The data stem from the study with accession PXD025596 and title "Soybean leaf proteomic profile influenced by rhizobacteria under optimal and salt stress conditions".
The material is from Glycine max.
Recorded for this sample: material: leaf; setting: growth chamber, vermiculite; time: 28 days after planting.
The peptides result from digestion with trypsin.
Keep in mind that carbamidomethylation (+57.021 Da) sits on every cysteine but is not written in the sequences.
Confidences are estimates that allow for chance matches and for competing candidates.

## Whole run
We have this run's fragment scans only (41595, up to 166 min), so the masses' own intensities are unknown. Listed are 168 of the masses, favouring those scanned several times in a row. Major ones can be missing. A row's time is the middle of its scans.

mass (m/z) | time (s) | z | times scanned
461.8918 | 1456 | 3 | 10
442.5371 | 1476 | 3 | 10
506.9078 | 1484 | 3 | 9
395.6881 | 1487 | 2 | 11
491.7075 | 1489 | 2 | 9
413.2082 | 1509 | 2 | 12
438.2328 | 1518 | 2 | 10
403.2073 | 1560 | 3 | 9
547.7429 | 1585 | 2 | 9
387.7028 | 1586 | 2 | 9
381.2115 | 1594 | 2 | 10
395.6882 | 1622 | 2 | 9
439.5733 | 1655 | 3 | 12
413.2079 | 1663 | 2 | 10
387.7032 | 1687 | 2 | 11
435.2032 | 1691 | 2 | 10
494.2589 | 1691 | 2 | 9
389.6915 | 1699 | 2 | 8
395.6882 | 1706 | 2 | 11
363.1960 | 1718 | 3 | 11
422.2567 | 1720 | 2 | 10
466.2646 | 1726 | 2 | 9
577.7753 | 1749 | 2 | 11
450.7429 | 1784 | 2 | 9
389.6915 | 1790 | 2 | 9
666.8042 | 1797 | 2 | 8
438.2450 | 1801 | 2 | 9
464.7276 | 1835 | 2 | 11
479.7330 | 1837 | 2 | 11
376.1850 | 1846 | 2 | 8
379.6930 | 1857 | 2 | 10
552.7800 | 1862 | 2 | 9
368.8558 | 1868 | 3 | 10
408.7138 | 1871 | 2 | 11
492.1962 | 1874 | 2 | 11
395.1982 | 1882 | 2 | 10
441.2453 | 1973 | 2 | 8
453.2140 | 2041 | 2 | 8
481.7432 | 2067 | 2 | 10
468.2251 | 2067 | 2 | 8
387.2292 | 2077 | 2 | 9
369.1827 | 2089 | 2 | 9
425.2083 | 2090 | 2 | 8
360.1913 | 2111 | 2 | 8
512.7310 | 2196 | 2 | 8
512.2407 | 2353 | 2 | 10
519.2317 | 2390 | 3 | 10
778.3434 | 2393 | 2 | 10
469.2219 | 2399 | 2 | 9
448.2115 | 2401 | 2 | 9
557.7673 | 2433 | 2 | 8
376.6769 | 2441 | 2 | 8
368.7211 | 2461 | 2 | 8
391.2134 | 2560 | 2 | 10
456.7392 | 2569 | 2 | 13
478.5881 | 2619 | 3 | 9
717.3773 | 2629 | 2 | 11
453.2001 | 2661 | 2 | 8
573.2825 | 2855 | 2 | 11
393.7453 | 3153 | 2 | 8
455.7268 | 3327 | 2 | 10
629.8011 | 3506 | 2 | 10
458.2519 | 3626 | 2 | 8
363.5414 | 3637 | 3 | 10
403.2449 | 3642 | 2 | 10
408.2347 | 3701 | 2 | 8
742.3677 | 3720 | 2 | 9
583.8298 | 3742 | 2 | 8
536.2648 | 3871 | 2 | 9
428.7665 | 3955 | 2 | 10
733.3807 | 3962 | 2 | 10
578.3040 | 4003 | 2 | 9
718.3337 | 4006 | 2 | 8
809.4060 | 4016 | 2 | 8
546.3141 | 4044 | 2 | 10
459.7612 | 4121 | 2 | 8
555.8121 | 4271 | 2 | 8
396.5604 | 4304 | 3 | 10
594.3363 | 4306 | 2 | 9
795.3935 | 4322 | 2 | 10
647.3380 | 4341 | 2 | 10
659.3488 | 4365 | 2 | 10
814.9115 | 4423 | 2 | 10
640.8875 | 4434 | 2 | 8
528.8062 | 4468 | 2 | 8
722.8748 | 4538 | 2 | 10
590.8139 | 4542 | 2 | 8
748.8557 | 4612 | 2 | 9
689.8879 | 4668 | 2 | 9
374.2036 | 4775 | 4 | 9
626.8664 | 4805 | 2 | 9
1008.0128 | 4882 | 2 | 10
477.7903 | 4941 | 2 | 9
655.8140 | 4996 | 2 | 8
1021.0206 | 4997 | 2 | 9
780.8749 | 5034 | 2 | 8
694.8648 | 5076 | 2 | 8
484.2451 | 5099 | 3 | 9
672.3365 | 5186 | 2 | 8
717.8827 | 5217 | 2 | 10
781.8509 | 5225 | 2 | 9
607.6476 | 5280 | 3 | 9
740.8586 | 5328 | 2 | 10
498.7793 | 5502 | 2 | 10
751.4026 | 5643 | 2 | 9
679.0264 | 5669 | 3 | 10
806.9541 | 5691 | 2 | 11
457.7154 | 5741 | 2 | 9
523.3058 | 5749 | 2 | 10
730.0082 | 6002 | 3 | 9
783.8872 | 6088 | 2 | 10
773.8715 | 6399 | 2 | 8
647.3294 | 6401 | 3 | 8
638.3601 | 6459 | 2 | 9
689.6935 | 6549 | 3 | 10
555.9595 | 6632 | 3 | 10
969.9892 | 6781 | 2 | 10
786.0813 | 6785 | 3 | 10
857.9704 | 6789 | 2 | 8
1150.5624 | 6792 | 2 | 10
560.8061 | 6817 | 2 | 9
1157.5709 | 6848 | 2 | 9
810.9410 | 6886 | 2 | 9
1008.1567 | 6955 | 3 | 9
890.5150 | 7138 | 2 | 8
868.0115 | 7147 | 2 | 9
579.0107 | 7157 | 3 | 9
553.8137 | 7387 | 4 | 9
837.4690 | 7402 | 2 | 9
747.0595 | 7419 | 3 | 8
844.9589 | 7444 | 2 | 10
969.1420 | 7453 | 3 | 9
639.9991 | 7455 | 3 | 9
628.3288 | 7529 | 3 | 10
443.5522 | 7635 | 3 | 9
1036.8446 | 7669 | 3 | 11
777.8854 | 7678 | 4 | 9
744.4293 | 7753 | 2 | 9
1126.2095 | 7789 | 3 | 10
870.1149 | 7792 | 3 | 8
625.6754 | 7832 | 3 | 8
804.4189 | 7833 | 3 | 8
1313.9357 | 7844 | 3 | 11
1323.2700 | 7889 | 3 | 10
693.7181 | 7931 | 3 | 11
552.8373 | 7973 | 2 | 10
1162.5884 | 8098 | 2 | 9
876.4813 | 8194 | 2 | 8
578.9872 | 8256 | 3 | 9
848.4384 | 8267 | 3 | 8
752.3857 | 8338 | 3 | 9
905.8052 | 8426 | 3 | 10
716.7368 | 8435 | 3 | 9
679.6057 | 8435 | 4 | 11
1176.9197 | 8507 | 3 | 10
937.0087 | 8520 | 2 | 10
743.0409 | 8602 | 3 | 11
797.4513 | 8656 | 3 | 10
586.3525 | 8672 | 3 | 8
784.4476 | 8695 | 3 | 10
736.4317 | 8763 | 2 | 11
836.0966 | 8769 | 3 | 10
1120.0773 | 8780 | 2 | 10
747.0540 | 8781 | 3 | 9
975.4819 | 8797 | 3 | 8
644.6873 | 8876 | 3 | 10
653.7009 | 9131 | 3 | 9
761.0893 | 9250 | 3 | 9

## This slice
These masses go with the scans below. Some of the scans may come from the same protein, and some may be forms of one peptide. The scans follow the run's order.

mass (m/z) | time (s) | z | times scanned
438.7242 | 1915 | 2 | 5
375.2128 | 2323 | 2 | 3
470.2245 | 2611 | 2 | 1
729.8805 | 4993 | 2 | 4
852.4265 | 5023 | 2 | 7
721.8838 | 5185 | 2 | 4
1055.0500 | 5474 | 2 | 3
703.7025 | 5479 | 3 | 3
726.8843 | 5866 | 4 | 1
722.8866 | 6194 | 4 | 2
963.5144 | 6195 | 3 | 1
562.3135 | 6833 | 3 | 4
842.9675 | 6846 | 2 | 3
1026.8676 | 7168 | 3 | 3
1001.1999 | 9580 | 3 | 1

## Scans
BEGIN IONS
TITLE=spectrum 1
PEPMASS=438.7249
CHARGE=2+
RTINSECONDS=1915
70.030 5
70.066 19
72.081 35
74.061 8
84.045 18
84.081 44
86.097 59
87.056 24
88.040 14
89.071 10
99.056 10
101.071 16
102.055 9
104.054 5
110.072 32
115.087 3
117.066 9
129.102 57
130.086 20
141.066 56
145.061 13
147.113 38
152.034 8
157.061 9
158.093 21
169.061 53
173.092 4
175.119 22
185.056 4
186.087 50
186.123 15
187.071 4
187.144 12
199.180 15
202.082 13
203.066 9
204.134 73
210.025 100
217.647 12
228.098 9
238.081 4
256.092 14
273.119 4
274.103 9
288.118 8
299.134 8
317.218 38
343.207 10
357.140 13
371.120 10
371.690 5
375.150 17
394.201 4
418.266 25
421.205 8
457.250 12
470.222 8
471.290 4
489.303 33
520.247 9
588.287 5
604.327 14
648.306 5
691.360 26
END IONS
Ion assignments:
| m/z | ion |
|---|---|
| 147.113 | y1 |
| 204.134 | y2 |
| 317.218 | y3 |
| 418.266 | y4 |
| 489.303 | y5 |
| 604.327 | y6 |
| 691.360 | y7 |
| 186.087 | b2 |
| 273.119 | b3 |
| 129.102 | y1-H2O |
| 130.086 | y1-NH3 |
| 186.123 | y2-H2O |
| 471.290 | y5-H2O |
| 394.201 | y8-H2O²⁺ |
| 169.061 | b2-NH3 |
| 256.092 | b3-NH3 |
| 371.120 | b4-NH3 |
| 158.093 | a2 |
| 274.103 | internal SDA |
| 288.118 | internal DAT |
| 375.150 | internal SDAT |
| 74.061 | immonium T |
| 84.081 | immonium K-NH3 |
| 86.097 | immonium L/I |
| 87.056 | immonium N |
| 88.040 | immonium D |
Candidate: ANSDATLGK, 99%

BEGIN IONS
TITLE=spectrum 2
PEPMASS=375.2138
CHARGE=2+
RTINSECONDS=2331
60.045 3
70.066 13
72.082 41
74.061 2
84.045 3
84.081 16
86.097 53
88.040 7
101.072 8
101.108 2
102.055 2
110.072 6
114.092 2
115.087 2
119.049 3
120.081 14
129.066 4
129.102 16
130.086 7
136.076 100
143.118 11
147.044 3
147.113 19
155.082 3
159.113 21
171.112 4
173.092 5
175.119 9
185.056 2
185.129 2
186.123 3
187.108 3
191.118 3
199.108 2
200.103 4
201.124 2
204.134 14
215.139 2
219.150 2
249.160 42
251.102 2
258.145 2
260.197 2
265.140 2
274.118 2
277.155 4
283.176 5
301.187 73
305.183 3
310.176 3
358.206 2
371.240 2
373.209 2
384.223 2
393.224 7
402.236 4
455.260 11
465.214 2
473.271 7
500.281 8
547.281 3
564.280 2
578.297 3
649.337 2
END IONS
Ion assignments:
| m/z | ion |
|---|---|
| 147.113 | y1 |
| 204.134 | y2 |
| 301.187 | y3 |
| 402.236 | y4 |
| 473.271 | y5 |
| 277.155 | b2 |
| 129.102 | y1-H2O |
| 130.086 | y1-NH3 |
| 186.123 | y2-H2O |
| 187.108 | y2-NH3 |
| 283.176 | y3-H2O |
| 384.223 | y4-H2O |
| 455.260 | y5-H2O |
| 249.160 | a2 |
| 155.082 | internal PG |
| 171.112 | internal TP-CO |
| 173.092 | internal AT |
| 185.129 | internal IA |
| 199.108 | internal TP |
| 70.066 | immonium P |
| 74.061 | immonium T |
| 84.081 | immonium K-NH3 |
| 86.097 | immonium L/I |
| 101.108 | immonium K |
| 136.076 | immonium Y |
Candidate: YIATPGK, 99%

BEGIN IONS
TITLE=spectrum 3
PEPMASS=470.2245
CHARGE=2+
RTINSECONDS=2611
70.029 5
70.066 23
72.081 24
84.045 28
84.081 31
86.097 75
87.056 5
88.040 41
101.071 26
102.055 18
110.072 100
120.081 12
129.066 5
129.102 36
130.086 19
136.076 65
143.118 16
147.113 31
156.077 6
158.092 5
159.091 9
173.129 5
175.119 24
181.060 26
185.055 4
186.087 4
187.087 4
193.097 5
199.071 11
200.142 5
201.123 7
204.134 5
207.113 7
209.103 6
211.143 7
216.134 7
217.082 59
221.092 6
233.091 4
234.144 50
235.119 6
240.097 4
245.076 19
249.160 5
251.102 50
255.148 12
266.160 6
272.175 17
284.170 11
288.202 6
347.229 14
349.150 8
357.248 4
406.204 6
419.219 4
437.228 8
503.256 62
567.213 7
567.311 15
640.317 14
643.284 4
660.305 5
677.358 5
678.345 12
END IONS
Ion assignments:
| m/z | ion |
|---|---|
| 147.113 | y1 |
| 234.144 | y2 |
| 347.229 | y3 |
| 567.311 | y5 |
| 245.076 | b2 |
| 129.102 | y1-H2O |
| 130.086 | y1-NH3 |
| 216.134 | y2-H2O |
| 677.358 | y6-H2O |
| 678.345 | y6-NH3 |
| 88.040 | a1 |
| 217.082 | a2 |
| 349.150 | internal QGY |
| 84.045 | immonium E-H2O |
| 84.081 | immonium K-NH3 |
| 86.097 | immonium L/I |
| 101.071 | immonium Q |
| 102.055 | immonium E |
| 136.076 | immonium Y |
Candidate: DEQGYLSK, 99%

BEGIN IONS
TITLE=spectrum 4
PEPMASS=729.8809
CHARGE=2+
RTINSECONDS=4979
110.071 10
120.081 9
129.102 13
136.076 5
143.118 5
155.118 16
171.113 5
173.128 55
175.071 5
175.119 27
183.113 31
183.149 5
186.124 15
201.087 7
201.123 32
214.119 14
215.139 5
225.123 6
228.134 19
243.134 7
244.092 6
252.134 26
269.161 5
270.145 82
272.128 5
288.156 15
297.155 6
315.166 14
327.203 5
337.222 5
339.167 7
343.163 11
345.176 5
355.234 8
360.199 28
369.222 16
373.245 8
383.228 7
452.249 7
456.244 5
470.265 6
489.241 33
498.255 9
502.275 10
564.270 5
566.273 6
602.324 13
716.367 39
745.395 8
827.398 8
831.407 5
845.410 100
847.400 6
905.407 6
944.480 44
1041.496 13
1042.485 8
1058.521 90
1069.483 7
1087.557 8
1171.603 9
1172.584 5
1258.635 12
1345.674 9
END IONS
Ion assignments:
| m/z | ion |
|---|---|
| 175.119 | y1 |
| 360.199 | y3 |
| 489.241 | y4 |
| 602.324 | y5 |
| 716.367 | y6 |
| 845.410 | y7 |
| 944.480 | y8 |
| 1058.521 | y9 |
| 1171.603 | y10 |
| 1258.635 | y11 |
| 1345.674 | y12 |
| 201.123 | b2 |
| 288.156 | b3 |
| 827.398 | y7-H2O |
| 1041.496 | y9-NH3 |
| 183.113 | b2-H2O |
| 270.145 | b3-H2O |
| 383.228 | b4-H2O |
| 498.255 | b5-NH3 |
| 173.128 | a2 |
| 175.071 | internal SS |
| 186.124 | internal NV-CO |
| 201.087 | internal EA |
| 214.119 | internal NV |
| 215.139 | internal IE-CO |
| 225.123 | internal IE-H2O |
| 228.134 | internal IN |
| 243.134 | internal IE |
| 244.092 | internal EN |
| 297.155 | internal SIN-H2O |
| 315.166 | internal SIN |
| 327.203 | internal INV |
| 343.163 | internal NVE |
| 456.244 | internal INVE |
Candidate: LSSINVENIEANR, 99%

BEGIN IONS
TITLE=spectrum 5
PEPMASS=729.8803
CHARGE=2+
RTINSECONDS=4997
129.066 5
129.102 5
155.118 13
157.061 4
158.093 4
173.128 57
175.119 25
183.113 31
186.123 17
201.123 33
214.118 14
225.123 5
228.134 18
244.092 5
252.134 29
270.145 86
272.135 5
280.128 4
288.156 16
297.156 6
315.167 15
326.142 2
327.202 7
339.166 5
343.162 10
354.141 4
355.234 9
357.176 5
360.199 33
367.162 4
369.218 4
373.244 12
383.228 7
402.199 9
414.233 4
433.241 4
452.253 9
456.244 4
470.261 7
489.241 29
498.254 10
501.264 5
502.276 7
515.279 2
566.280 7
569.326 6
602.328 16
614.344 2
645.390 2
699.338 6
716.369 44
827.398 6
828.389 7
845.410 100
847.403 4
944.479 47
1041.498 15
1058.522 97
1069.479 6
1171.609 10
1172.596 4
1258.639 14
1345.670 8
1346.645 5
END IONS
The same precursor as scan 4 and at about the same time. Recurring here: scan 4's y5, y6, y7, y8, y9, y10, y11 and y12.
Ion assignments:
| m/z | ion |
|---|---|
| 175.119 | y1 |
| 360.199 | y3 |
| 489.241 | y4 |
| 602.328 | y5 |
| 716.369 | y6 |
| 845.410 | y7 |
| 944.479 | y8 |
| 1058.522 | y9 |
| 1171.609 | y10 |
| 1258.639 | y11 |
| 1345.670 | y12 |
| 201.123 | b2 |
| 288.156 | b3 |
| 515.279 | b5 |
| 158.093 | y1-NH3 |
| 272.135 | y2-NH3 |
| 699.338 | y6-NH3 |
| 827.398 | y7-H2O |
| 828.389 | y7-NH3 |
| 1041.498 | y9-NH3 |
| 183.113 | b2-H2O |
| 270.145 | b3-H2O |
| 383.228 | b4-H2O |
| 498.254 | b5-NH3 |
| 173.128 | a2 |
| 186.123 | internal NV-CO |
| 214.118 | internal NV |
| 228.134 | internal IN |
| 244.092 | internal EN |
| 297.156 | internal SIN-H2O |
| 315.167 | internal SIN |
| 327.202 | internal INV |
| 339.166 | internal ENI-H2O |
| 343.162 | internal NVE |
| 357.176 | internal ENI |
| 402.199 | internal SSIN |
| 414.233 | internal SINV |
| 456.244 | internal INVE |
Candidate: LSSINVENIEANR, 99%

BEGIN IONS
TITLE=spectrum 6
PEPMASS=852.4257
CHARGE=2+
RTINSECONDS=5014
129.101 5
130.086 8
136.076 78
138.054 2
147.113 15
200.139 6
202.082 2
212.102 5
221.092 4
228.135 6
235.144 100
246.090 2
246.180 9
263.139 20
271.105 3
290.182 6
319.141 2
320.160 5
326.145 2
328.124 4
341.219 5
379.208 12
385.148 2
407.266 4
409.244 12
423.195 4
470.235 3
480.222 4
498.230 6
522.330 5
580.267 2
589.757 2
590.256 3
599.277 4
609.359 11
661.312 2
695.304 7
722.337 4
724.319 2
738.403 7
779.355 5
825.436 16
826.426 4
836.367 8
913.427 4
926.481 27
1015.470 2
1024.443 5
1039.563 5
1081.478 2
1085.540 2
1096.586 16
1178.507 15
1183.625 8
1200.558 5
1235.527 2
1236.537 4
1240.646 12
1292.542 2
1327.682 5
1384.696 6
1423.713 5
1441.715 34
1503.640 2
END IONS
Ion assignments:
| m/z | ion |
|---|---|
| 147.113 | y1 |
| 246.180 | y2 |
| 409.244 | y3 |
| 522.330 | y4 |
| 609.359 | y5 |
| 738.403 | y6 |
| 825.436 | y7 |
| 926.481 | y8 |
| 1039.563 | y9 |
| 1096.586 | y10 |
| 1183.625 | y11 |
| 1240.646 | y12 |
| 1327.682 | y13 |
| 1384.696 | y14 |
| 1441.715 | y15 |
| 263.139 | b2 |
| 320.160 | b3 |
| 129.101 | y1-H2O |
| 130.086 | y1-NH3 |
| 1423.713 | y15-H2O |
| 590.256 | b7-H2O |
| 235.144 | a2 |
| 202.082 | internal GGS |
| 136.076 | immonium Y |
Candidate: YVGGSGSGLTSESLYVK, 99%
Further peaks fit a co-eluting peptide: AQGGPGGPGGMGGPMDFGR, 2+, precursor 851.88. Ions: y3 379.208, y8 836.367, y12 1178.507, y13 1235.527, y14 1292.542, y17 1503.640

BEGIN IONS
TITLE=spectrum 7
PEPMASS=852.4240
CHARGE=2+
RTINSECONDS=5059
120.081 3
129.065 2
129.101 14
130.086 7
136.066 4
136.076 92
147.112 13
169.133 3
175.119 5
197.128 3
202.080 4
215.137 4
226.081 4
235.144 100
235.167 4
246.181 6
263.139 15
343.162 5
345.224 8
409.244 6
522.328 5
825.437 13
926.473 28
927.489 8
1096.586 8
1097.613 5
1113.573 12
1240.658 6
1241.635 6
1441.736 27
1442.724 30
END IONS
Same precursor as scan 6. The peaks in common include scan 6's b2, y1, y2, y3, y4, y7, y8 and y10.
Ion assignments:
| m/z | ion |
|---|---|
| 147.112 | y1 |
| 246.181 | y2 |
| 409.244 | y3 |
| 522.328 | y4 |
| 825.437 | y7 |
| 926.473 | y8 |
| 1096.586 | y10 |
| 263.139 | b2 |
| 129.101 | y1-H2O |
| 130.086 | y1-NH3 |
| 235.144 | a2 |
| 197.128 | internal LT-H2O |
| 215.137 | internal LT |
| 136.076 | immonium Y |
Candidate: YVGGSGSGLTSESLYVK, 99%

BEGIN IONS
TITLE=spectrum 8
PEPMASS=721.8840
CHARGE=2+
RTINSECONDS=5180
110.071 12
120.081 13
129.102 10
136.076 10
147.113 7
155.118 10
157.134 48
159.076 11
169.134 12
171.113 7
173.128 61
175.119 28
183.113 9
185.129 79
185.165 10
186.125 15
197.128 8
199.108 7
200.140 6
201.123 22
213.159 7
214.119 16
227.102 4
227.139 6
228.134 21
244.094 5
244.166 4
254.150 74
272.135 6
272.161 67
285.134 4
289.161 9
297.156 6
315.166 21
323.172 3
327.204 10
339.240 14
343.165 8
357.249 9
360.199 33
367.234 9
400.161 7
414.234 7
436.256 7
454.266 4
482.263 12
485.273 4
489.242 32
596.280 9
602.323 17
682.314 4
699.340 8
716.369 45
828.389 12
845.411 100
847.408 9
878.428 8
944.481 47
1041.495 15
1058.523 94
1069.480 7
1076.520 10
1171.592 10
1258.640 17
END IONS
Ion assignments:
| m/z | ion |
|---|---|
| 175.119 | y1 |
| 289.161 | y2 |
| 360.199 | y3 |
| 489.242 | y4 |
| 602.323 | y5 |
| 716.369 | y6 |
| 845.411 | y7 |
| 944.481 | y8 |
| 1058.523 | y9 |
| 1258.640 | y11 |
| 185.129 | b2 |
| 272.161 | b3 |
| 272.135 | y2-NH3 |
| 699.340 | y6-NH3 |
| 828.389 | y7-NH3 |
| 1041.495 | y9-NH3 |
| 254.150 | b3-H2O |
| 367.234 | b4-H2O |
| 482.263 | b5-NH3 |
| 157.134 | a2 |
| 244.166 | a3 |
| 159.076 | internal AS |
| 173.128 | internal SI-CO |
| 183.113 | internal SI-H2O |
| 186.125 | internal NV-CO |
| 200.140 | internal IN-CO |
| 201.123 | internal SI |
| 214.119 | internal NV |
| 228.134 | internal IN |
| 244.094 | internal EN |
| 297.156 | internal SIN-H2O |
| 315.166 | internal SIN |
| 327.204 | internal INV |
| 414.234 | internal SINV |
Candidate: LASINVENIEANR, 99%

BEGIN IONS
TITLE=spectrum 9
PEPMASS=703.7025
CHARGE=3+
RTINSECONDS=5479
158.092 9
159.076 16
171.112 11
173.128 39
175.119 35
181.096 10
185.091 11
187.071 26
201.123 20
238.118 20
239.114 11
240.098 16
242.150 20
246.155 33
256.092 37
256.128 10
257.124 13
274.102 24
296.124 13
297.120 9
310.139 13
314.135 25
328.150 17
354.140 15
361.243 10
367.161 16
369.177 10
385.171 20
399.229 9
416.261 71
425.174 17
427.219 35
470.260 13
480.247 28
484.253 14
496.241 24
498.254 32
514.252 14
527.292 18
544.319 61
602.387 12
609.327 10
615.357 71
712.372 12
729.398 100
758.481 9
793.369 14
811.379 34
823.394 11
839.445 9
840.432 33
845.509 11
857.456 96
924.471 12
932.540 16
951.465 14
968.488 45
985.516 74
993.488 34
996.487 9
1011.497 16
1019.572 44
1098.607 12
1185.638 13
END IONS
Ion assignments:
| m/z | ion |
|---|---|
| 175.119 | y1 |
| 246.155 | y2 |
| 416.261 | y4 |
| 544.319 | y5 |
| 615.357 | y6 |
| 729.398 | y7 |
| 857.456 | y8 |
| 985.516 | y9 |
| 1098.607 | y10 |
| 1185.638 | y11 |
| 171.112 | b2 |
| 498.254 | b5 |
| 811.379 | b8 |
| 924.471 | b9 |
| 1011.497 | b10 |
| 158.092 | y1-NH3 |
| 527.292 | y5-NH3 |
| 712.372 | y7-NH3 |
| 840.432 | y8-NH3 |
| 968.488 | y9-NH3 |
| 480.247 | b5-H2O |
| 793.369 | b8-H2O |
| 993.488 | b10-H2O |
| 470.260 | a5 |
| 173.128 | internal LS-CO |
| 185.091 | internal PS |
| 201.123 | internal LS |
| 238.118 | internal GPT-H2O |
| 242.150 | internal IQ |
| 256.128 | internal GPT |
| 257.124 | internal QQ |
| 296.124 | internal EPS-H2O |
| 310.139 | internal PTE-H2O |
| 314.135 | internal EPS |
| 328.150 | internal PTE |
| 385.171 | internal GPTE |
| 427.219 | internal PSEL |
| 484.253 | internal IQQN |
| 514.252 | internal PSELS |
Candidate: IGPTEPSELSIQQNAQGLAR, 99%

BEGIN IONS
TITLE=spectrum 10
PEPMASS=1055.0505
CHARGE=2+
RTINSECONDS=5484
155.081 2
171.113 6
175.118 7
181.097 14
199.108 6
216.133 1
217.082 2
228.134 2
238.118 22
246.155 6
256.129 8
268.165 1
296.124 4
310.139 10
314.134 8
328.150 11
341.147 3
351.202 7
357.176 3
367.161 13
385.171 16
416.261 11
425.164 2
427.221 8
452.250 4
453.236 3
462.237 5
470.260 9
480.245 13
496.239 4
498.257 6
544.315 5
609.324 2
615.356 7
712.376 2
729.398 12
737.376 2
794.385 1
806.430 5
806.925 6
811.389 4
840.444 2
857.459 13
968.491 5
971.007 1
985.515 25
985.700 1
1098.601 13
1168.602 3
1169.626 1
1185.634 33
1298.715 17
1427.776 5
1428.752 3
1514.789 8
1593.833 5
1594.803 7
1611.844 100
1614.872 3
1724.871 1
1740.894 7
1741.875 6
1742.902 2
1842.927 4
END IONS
Same neutral mass as scan 9, at another charge and at about the same time. Shared peaks include that scan's y4, y5, y6, y7, y8, y9, y10 and y11.
Ion assignments:
| m/z | ion |
|---|---|
| 175.118 | y1 |
| 246.155 | y2 |
| 416.261 | y4 |
| 544.315 | y5 |
| 615.356 | y6 |
| 729.398 | y7 |
| 857.459 | y8 |
| 985.515 | y9 |
| 1098.601 | y10 |
| 1185.634 | y11 |
| 1298.715 | y12 |
| 1514.789 | y14 |
| 1611.844 | y15 |
| 806.430 | y15²⁺ |
| 1740.894 | y16 |
| 171.113 | b2 |
| 268.165 | b3 |
| 498.257 | b5 |
| 811.389 | b8 |
| 712.376 | y7-NH3 |
| 968.491 | y9-NH3 |
| 1168.602 | y11-NH3 |
| 1593.833 | y15-H2O |
| 1594.803 | y15-NH3 |
| 351.202 | b4-H2O |
| 480.245 | b5-H2O |
| 470.260 | a5 |
| 155.081 | internal GP |
| 181.097 | internal PT-H2O |
| 199.108 | internal PT |
| 217.082 | internal SE |
| 238.118 | internal GPT-H2O |
| 256.129 | internal GPT |
| 296.124 | internal EPS-H2O |
| 310.139 | internal PTE-H2O |
| 314.134 | internal EPS |
| 328.150 | internal PTE |
| 385.171 | internal GPTE |
| 427.221 | internal PSEL |
| 806.925 | y15²⁺ M+1 |
Candidate: IGPTEPSELSIQQNAQGLAR, 99%

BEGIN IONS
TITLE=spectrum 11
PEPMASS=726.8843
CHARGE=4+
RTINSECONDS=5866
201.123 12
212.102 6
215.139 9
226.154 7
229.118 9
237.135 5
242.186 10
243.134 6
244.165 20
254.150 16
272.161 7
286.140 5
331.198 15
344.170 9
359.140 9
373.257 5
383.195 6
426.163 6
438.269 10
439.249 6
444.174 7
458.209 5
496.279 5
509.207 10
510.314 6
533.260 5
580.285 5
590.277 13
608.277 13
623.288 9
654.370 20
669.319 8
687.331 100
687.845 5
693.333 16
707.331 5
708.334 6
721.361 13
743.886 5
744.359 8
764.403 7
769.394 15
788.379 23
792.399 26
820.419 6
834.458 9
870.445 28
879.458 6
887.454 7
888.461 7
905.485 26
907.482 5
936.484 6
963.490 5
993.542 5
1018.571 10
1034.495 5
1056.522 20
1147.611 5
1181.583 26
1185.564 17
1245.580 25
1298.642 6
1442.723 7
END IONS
Ion assignments:
| m/z | ion |
|---|---|
| 244.165 | y2 |
| 331.198 | y3 |
| 533.260 | y5 |
| 590.277 | y6 |
| 687.331 | y7 |
| 344.170 | y7²⁺ |
| 788.379 | y8 |
| 887.454 | y9 |
| 1034.495 | y10 |
| 1245.580 | y12 |
| 623.288 | y12²⁺ |
| 743.886 | y14²⁺ |
| 879.458 | y17²⁺ |
| 693.333 | b6 |
| 792.399 | b7 |
| 905.485 | b8 |
| 1018.571 | b9 |
| 1147.611 | b10 |
| 226.154 | y2-H2O |
| 669.319 | y7-H2O |
| 1181.583 | y12-CH4SO |
| 870.445 | y17-H2O²⁺ |
| 888.461 | b8-NH3 |
| 764.403 | a7 |
| 201.123 | internal VT |
| 212.102 | internal PN |
| 215.139 | internal TL |
| 237.135 | internal HV |
| 242.186 | internal LK |
| 243.134 | internal LE |
| 254.150 | internal GTL-H2O |
| 272.161 | internal GTL |
| 359.140 | internal PNM(ox) |
| 444.174 | internal PGSDS |
| 458.209 | internal PNM(ox)V |
| 509.207 | internal NEQH |
Candidate: ALNEQHVLLEGTLLKPNM(ox)VTPGSDSPK, 99%
Further peaks fit a co-eluting peptide: LDGSESFGSIEWTDGSHVVR, 3+, precursor 726.68. Ions: b2 229.118, b3 286.140, y3 373.257, y4 510.314, y6 654.370, y7 769.394, y9 1056.522, y10 1185.564, y11 1298.642

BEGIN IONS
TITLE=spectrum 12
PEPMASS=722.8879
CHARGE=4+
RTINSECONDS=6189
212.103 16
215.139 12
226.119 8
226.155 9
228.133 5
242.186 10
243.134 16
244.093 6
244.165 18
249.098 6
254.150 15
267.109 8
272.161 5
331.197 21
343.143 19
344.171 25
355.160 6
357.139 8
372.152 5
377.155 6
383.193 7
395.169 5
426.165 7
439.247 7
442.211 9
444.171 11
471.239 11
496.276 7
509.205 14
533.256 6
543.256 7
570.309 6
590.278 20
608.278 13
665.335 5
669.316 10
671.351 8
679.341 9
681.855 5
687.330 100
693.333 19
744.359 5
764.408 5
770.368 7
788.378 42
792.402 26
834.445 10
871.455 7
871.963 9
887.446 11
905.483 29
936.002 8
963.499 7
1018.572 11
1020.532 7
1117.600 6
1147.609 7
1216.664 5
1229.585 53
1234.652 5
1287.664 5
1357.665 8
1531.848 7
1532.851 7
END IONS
Compared with scan 11, the neutral mass is about 15.99 Da lighter. Recurring here: that scan's y2, y3, y5, y6, y7, y7²⁺, y8 and y9. Shifted by that mass, divided by the ion's charge: that scan's y12 to 1229.585, y17²⁺ to 871.455.
Ion assignments:
| m/z | ion |
|---|---|
| 244.165 | y2 |
| 331.197 | y3 |
| 533.256 | y5 |
| 590.278 | y6 |
| 687.330 | y7 |
| 344.171 | y7²⁺ |
| 788.378 | y8 |
| 887.446 | y9 |
| 1229.585 | y12 |
| 679.341 | y13²⁺ |
| 871.455 | y17²⁺ |
| 693.333 | b6 |
| 792.402 | b7 |
| 905.483 | b8 |
| 1018.572 | b9 |
| 1147.609 | b10 |
| 1531.848 | b14 |
| 226.155 | y2-H2O |
| 669.316 | y7-H2O |
| 770.368 | y8-H2O |
| 1287.664 | b12-H2O |
| 665.335 | a6 |
| 764.408 | a7 |
| 212.103 | internal PN |
| 215.139 | internal TL |
| 228.133 | internal LN |
| 242.186 | internal LK |
| 243.134 | internal LE |
| 244.093 | internal NE |
| 254.150 | internal GTL-H2O |
| 272.161 | internal GTL |
| 343.143 | internal PNM |
| 357.139 | internal PGSD |
| 372.152 | internal NEQ |
| 377.155 | internal EQH-H2O |
| 395.169 | internal EQH |
| 442.211 | internal PNMV |
| 444.171 | internal PGSDS |
| 471.239 | internal KPNM |
| 543.256 | internal PNMVT |
| 871.963 | y17²⁺ M+1 |
| 1532.851 | b14 M+1 |
Candidate: ALNEQHVLLEGTLLKPNMVTPGSDSPK, 99%

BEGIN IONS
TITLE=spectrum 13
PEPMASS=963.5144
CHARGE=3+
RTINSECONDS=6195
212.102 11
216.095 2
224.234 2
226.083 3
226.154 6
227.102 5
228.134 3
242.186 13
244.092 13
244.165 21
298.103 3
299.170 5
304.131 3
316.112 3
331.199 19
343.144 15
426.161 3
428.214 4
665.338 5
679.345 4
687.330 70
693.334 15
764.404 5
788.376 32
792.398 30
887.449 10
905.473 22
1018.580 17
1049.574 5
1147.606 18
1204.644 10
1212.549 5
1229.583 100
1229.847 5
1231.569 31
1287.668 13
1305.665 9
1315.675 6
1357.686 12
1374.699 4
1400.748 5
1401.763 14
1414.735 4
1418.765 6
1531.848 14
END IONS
The same neutral mass as scan 12, at another charge and at about the same time. Shared peaks include scan 12's b14, y2, y3, y7, y8, y9, y12 and y13²⁺.
Ion assignments:
| m/z | ion |
|---|---|
| 244.165 | y2 |
| 331.199 | y3 |
| 687.330 | y7 |
| 788.376 | y8 |
| 887.449 | y9 |
| 1229.583 | y12 |
| 1357.686 | y13 |
| 679.345 | y13²⁺ |
| 299.170 | b3 |
| 428.214 | b4 |
| 693.334 | b6 |
| 792.398 | b7 |
| 905.473 | b8 |
| 1018.580 | b9 |
| 1147.606 | b10 |
| 1204.644 | b11 |
| 1305.665 | b12 |
| 1418.765 | b13 |
| 1531.848 | b14 |
| 226.154 | y2-H2O |
| 1212.549 | y12-NH3 |
| 1287.668 | b12-H2O |
| 1400.748 | b13-H2O |
| 1401.763 | b13-NH3 |
| 665.338 | a6 |
| 764.404 | a7 |
| 212.102 | internal PN |
| 226.083 | internal NE-H2O |
| 228.134 | internal LN |
| 242.186 | internal LK |
| 244.092 | internal NE |
| 343.144 | internal PNM |
Candidate: ALNEQHVLLEGTLLKPNMVTPGSDSPK, 99%

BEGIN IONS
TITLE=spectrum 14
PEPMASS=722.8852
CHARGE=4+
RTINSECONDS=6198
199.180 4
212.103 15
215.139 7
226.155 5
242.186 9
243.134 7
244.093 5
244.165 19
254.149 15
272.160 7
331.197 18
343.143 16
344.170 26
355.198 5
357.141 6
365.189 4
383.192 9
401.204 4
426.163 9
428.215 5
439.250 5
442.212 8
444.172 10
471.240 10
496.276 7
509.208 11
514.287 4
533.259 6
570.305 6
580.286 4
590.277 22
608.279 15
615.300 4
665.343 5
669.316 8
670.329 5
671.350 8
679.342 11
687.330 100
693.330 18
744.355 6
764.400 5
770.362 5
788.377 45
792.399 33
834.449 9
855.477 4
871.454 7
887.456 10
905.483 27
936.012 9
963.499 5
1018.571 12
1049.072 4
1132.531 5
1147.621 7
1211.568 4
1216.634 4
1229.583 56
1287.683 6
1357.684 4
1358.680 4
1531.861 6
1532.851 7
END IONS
The same neutral mass as scan 13, in a different charge state and at about the same time. Recurring here: that scan's y2, y3, y7, y8, y9, y12, y13 and y13²⁺.
Ion assignments:
| m/z | ion |
|---|---|
| 244.165 | y2 |
| 331.197 | y3 |
| 533.259 | y5 |
| 590.277 | y6 |
| 687.330 | y7 |
| 344.170 | y7²⁺ |
| 788.377 | y8 |
| 887.456 | y9 |
| 1132.531 | y11 |
| 1229.583 | y12 |
| 615.300 | y12²⁺ |
| 1357.684 | y13 |
| 679.342 | y13²⁺ |
| 871.454 | y17²⁺ |
| 1049.072 | y20²⁺ |
| 428.215 | b4 |
| 693.330 | b6 |
| 792.399 | b7 |
| 905.483 | b8 |
| 1018.571 | b9 |
| 1147.621 | b10 |
| 1531.861 | b14 |
| 936.012 | b17²⁺ |
| 226.155 | y2-H2O |
| 669.316 | y7-H2O |
| 770.362 | y8-H2O |
| 1211.568 | y12-H2O |
| 670.329 | y13-H2O²⁺ |
| 834.449 | y16-NH3²⁺ |
| 1287.683 | b12-H2O |
| 764.400 | a7 |
| 212.103 | internal PN |
| 215.139 | internal TL |
| 242.186 | internal LK |
| 243.134 | internal LE |
| 244.093 | internal NE |
| 254.149 | internal GTL-H2O |
| 272.160 | internal GTL |
| 343.143 | internal PNM |
| 355.198 | internal VTPG |
| 357.141 | internal PGSD |
| 401.204 | internal LEGT |
| 442.212 | internal PNMV |
| 444.172 | internal PGSDS |
| 471.240 | internal KPNM |
| 509.208 | internal NEQH |
| 1358.680 | y13 M+1 |
Candidate: ALNEQHVLLEGTLLKPNMVTPGSDSPK, 99%

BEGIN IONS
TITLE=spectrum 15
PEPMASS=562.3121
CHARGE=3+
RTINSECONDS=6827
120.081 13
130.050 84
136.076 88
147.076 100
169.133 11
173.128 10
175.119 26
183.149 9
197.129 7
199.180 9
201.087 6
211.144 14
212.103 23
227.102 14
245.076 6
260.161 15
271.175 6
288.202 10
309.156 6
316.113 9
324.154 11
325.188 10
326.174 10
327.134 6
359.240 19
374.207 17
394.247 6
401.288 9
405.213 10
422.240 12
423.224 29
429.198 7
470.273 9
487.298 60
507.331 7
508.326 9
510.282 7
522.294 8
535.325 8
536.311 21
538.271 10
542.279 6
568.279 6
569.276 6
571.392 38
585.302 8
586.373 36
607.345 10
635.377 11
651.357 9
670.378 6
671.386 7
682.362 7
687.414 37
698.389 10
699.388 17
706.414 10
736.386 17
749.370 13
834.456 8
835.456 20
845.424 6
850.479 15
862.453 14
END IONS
Ion assignments:
| m/z | ion |
|---|---|
| 175.119 | y1 |
| 288.202 | y2 |
| 359.240 | y3 |
| 487.298 | y4 |
| 586.373 | y5 |
| 687.414 | y6 |
| 850.479 | y7 |
| 197.129 | b2 |
| 423.224 | b4 |
| 522.294 | b5 |
| 635.377 | b6 |
| 706.414 | b7 |
| 835.456 | b8 |
| 271.175 | y2-NH3 |
| 470.273 | y4-NH3 |
| 405.213 | b4-H2O |
| 169.133 | a2 |
| 201.087 | internal AE |
| 227.102 | internal PE |
| 324.154 | internal PPE |
| 326.174 | internal PEV |
| 536.311 | internal PPEVI |
| 607.345 | internal PPEVIA |
| 136.076 | immonium Y |
Candidate: VPPEVIAEYTVQALR, 99%
Further peaks fit a co-eluting peptide: LPNPLYYIQ, 2+, precursor 560.81. Ions: y1 147.076, b2 211.144, y2 260.161, b3 325.188, b4 422.240, b5 535.325, b6 698.389

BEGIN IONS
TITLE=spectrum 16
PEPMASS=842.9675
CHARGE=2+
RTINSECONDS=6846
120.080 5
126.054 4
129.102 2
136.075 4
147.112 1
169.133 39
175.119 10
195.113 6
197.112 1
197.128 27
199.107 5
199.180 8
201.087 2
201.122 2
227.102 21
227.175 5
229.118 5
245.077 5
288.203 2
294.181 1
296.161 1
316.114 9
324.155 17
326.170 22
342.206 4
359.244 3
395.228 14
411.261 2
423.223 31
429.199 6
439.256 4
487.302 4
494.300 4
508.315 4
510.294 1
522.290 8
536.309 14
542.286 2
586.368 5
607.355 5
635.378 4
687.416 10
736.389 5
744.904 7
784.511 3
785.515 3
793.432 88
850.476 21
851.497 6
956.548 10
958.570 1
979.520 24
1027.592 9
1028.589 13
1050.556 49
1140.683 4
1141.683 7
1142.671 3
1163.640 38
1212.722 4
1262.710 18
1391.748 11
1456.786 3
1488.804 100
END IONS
The same neutral mass as scan 15, at another charge and at about the same time. Shared peaks include that scan's b6, y1, y2, y3, y4, y5, y6 and y7.
Ion assignments:
| m/z | ion |
|---|---|
| 175.119 | y1 |
| 288.203 | y2 |
| 359.244 | y3 |
| 487.302 | y4 |
| 586.368 | y5 |
| 687.416 | y6 |
| 850.476 | y7 |
| 979.520 | y8 |
| 1050.556 | y9 |
| 1163.640 | y10 |
| 1262.710 | y11 |
| 1391.748 | y12 |
| 1488.804 | y13 |
| 744.904 | y13²⁺ |
| 793.432 | y14²⁺ |
| 197.128 | b2 |
| 294.181 | b3 |
| 423.223 | b4 |
| 522.290 | b5 |
| 635.378 | b6 |
| 736.389 | y13-NH3²⁺ |
| 169.133 | a2 |
| 395.228 | a4 |
| 494.300 | a5 |
| 195.113 | internal PP |
| 199.107 | internal PE-CO |
| 201.087 | internal AE |
| 201.122 | internal TV |
| 227.102 | internal PE |
| 229.118 | internal EV |
| 324.155 | internal PPE |
| 326.170 | internal PEV |
| 439.256 | internal PEVI |
| 510.294 | internal PEVIA |
| 536.309 | internal PPEVI |
| 136.075 | immonium Y |
Candidate: VPPEVIAEYTVQALR, 99%

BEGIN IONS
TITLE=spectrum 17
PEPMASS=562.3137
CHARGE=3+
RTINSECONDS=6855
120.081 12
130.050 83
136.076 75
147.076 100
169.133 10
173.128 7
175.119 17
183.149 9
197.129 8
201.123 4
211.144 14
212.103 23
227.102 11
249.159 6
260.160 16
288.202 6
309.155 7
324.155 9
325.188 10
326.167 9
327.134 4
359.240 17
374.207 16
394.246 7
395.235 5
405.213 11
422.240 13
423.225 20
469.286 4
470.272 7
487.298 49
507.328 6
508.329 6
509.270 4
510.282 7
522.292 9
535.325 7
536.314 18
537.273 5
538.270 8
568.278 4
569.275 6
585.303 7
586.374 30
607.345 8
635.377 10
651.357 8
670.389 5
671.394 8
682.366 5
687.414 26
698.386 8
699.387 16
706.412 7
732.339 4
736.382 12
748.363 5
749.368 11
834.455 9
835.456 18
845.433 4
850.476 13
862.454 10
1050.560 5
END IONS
Same neutral mass as scan 16, in a different charge state and at about the same time. The peaks in common include scan 16's b6, y1, y2, y3, y4, y6, y7 and y9.
Ion assignments:
| m/z | ion |
|---|---|
| 175.119 | y1 |
| 288.202 | y2 |
| 359.240 | y3 |
| 487.298 | y4 |
| 687.414 | y6 |
| 850.476 | y7 |
| 1050.560 | y9 |
| 197.129 | b2 |
| 423.225 | b4 |
| 522.292 | b5 |
| 635.377 | b6 |
| 706.412 | b7 |
| 835.456 | b8 |
| 469.286 | y4-H2O |
| 470.272 | y4-NH3 |
| 670.389 | y6-NH3 |
| 405.213 | b4-H2O |
| 169.133 | a2 |
| 324.155 | internal PPE |
| 607.345 | internal PPEVIA |
| 136.076 | immonium Y |
Candidate: VPPEVIAEYTVQALR, 99%
Further peaks fit a co-eluting peptide: LPNPLYYIQ, 2+, precursor 560.81. Ions: y1 147.076, b2 211.144, y2 260.160, b3 325.188, b4 422.240, b5 535.325, b6 698.386

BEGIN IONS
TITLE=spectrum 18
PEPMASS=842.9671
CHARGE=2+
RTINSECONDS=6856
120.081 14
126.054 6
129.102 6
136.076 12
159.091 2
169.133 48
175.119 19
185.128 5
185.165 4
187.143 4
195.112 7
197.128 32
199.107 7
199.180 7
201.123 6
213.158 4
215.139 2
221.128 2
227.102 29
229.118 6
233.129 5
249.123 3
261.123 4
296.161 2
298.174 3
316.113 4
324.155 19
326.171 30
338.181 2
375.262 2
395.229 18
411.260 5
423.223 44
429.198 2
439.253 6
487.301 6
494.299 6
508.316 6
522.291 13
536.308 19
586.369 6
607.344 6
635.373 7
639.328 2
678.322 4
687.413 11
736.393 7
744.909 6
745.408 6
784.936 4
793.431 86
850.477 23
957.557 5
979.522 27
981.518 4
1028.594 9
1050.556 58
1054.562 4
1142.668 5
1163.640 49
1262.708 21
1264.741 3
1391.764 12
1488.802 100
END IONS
The same neutral mass as scan 17, in a different charge state and at about the same time. Shared peaks include scan 17's b4, b5, b6, y1, y4, y6, y7 and y9.
Ion assignments:
| m/z | ion |
|---|---|
| 175.119 | y1 |
| 487.301 | y4 |
| 586.369 | y5 |
| 687.413 | y6 |
| 850.477 | y7 |
| 979.522 | y8 |
| 1050.556 | y9 |
| 1163.640 | y10 |
| 1262.708 | y11 |
| 1488.802 | y13 |
| 744.909 | y13²⁺ |
| 793.431 | y14²⁺ |
| 197.128 | b2 |
| 423.223 | b4 |
| 522.291 | b5 |
| 635.373 | b6 |
| 736.393 | y13-NH3²⁺ |
| 169.133 | a2 |
| 395.229 | a4 |
| 494.299 | a5 |
| 185.128 | internal IA |
| 185.165 | internal VI-CO |
| 195.112 | internal PP |
| 199.107 | internal PE-CO |
| 201.123 | internal TV |
| 213.158 | internal VI |
| 227.102 | internal PE |
| 229.118 | internal EV |
| 324.155 | internal PPE |
| 326.171 | internal PEV |
| 439.253 | internal PEVI |
| 536.308 | internal PPEVI |
| 607.344 | internal PPEVIA |
| 136.076 | immonium Y |
| 745.408 | y13²⁺ M+1 |
Candidate: VPPEVIAEYTVQALR, 99%

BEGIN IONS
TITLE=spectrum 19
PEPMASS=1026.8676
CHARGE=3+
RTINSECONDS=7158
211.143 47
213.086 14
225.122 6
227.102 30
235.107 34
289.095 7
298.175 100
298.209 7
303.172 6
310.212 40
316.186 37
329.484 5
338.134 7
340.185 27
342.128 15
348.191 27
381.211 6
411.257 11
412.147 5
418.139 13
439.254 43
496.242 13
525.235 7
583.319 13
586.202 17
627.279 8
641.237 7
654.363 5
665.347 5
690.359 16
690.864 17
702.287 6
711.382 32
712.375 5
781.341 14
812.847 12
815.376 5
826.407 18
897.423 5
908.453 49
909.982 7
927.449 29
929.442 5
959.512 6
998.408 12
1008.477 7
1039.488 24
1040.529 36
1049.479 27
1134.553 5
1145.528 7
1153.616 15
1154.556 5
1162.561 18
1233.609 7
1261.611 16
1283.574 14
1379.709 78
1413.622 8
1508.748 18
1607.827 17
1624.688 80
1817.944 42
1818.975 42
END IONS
Ion assignments:
| m/z | ion |
|---|---|
| 583.319 | y5 |
| 654.363 | y6 |
| 711.382 | y7 |
| 826.407 | y8 |
| 927.449 | y9 |
| 1040.529 | y10 |
| 1153.616 | y11 |
| 1379.709 | y13 |
| 690.359 | y13²⁺ |
| 1508.748 | y14 |
| 1607.827 | y15 |
| 1817.944 | y17 |
| 235.107 | b2 |
| 348.191 | b3 |
| 1049.479 | b9 |
| 1162.561 | b10 |
| 1261.611 | b11 |
| 1145.528 | b10-NH3 |
| 1134.553 | a10 |
| 298.209 | internal AII |
| 310.212 | internal LVP |
| 340.185 | internal PEI |
| 418.139 | internal CQE |
| 439.254 | internal PIVE |
| 665.347 | internal PIVEPE |
| 690.864 | y13²⁺ M+1 |
Candidate: YAIICQENGLVPIVEPEILTDGAHDIAK, 99%
Further peaks fit a co-eluting peptide: TTILPDEEDMPAIMDSFK, 2+, precursor 1026.98. Ions: b3 316.186, y3 381.211, y4 496.242, y5 627.279, y8 908.453, y9 1039.488, y14 1624.688

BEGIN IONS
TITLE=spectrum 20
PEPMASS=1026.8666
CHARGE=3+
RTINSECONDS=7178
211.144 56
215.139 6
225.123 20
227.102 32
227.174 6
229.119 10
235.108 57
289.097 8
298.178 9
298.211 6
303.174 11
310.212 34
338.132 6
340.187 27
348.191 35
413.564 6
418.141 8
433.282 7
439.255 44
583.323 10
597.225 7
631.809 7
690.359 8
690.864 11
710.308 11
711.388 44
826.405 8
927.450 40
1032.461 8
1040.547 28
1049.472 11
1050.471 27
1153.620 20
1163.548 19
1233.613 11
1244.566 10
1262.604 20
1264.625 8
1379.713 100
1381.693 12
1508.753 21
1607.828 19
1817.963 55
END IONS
Same precursor as scan 19 and at about the same time. Shared peaks include that scan's y9, y10, y11, y13, y13²⁺, y14, y15 and y17.
Ion assignments:
| m/z | ion |
|---|---|
| 583.323 | y5 |
| 711.388 | y7 |
| 826.405 | y8 |
| 927.450 | y9 |
| 1040.547 | y10 |
| 1153.620 | y11 |
| 1379.713 | y13 |
| 690.359 | y13²⁺ |
| 1508.753 | y14 |
| 1607.828 | y15 |
| 1817.963 | y17 |
| 235.108 | b2 |
| 348.191 | b3 |
| 1049.472 | b9 |
| 211.144 | internal PI |
| 215.139 | internal LT |
| 227.102 | internal EP |
| 227.174 | internal II |
| 229.119 | internal VE |
| 289.097 | internal CQ |
| 298.211 | internal AII |
| 310.212 | internal LVP |
| 340.187 | internal PEI |
| 418.141 | internal CQE |
| 439.255 | internal PIVE |
| 690.864 | y13²⁺ M+1 |
Candidate: YAIICQENGLVPIVEPEILTDGAHDIAK, 90%

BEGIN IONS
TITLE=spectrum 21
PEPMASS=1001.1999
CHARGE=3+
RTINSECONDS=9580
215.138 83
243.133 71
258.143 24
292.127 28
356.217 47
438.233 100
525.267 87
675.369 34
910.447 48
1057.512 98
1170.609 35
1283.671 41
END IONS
Ion assignments:
| m/z | ion |
|---|---|
| 438.233 | y3 |
| 910.447 | y7 |
| 1057.512 | y8 |
| 1170.609 | y9 |
| 243.133 | b2 |
| 356.217 | b3 |
| 675.369 | b6 |
| 258.143 | y2-NH3 |
| 215.138 | a2 |
| 292.127 | internal QY |
| 525.267 | internal PDALQ |
Candidate: ELLFTAPDALQYLSGVILFEETLYQK, 90%

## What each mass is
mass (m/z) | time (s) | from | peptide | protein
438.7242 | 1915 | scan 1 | ANSDATLGK | Fructose-bisphosphate aldolase (I1M6D5)
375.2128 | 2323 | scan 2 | YIATPGK | Fructose-bisphosphate aldolase (I1M6D5)
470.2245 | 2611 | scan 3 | DEQGYLSK | Caleosin (A0A0R0F101)
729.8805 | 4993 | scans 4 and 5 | LSSINVENIEANR | Fructose-bisphosphate aldolase (I1M6D5)
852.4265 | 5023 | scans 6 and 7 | YVGGSGSGLTSESLYVK | Fructose-bisphosphate aldolase (I1M6D5)
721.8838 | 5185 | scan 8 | LASINVENIEANR | a variant or close relative of Fructose-bisphosphate aldolase (I1M6D5)
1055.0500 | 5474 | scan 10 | IGPTEPSELSIQQNAQGLAR | Fructose-bisphosphate aldolase (I1M6D5)
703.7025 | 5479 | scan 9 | IGPTEPSELSIQQNAQGLAR | Fructose-bisphosphate aldolase (I1M6D5)
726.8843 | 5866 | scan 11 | ALNEQHVLLEGTLLKPNM(ox)VTPGSDSPK | Fructose-bisphosphate aldolase (I1M6D5)
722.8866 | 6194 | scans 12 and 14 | ALNEQHVLLEGTLLKPNMVTPGSDSPK | Fructose-bisphosphate aldolase (I1M6D5)
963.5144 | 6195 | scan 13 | ALNEQHVLLEGTLLKPNMVTPGSDSPK | Fructose-bisphosphate aldolase (I1M6D5)
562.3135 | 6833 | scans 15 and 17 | VPPEVIAEYTVQALR | Fructose-bisphosphate aldolase (I1M6D5)
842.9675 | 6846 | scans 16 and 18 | VPPEVIAEYTVQALR | Fructose-bisphosphate aldolase (I1M6D5)
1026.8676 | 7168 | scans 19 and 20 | YAIICQENGLVPIVEPEILTDGAHDIAK | Fructose-bisphosphate aldolase (I1M6D5)
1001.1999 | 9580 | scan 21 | ELLFTAPDALQYLSGVILFEETLYQK | Fructose-bisphosphate aldolase (I1M6D5)

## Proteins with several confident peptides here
- Scans 1, 2, 4, 5, 6, 7, 8, 9, 10, 11, 12, 13, 14, 15, 16, 17, 18, 19, 20 and 21: 10 peptides of Fructose-bisphosphate aldolase (LOC100792394, I1M6D5) or of its close relatives.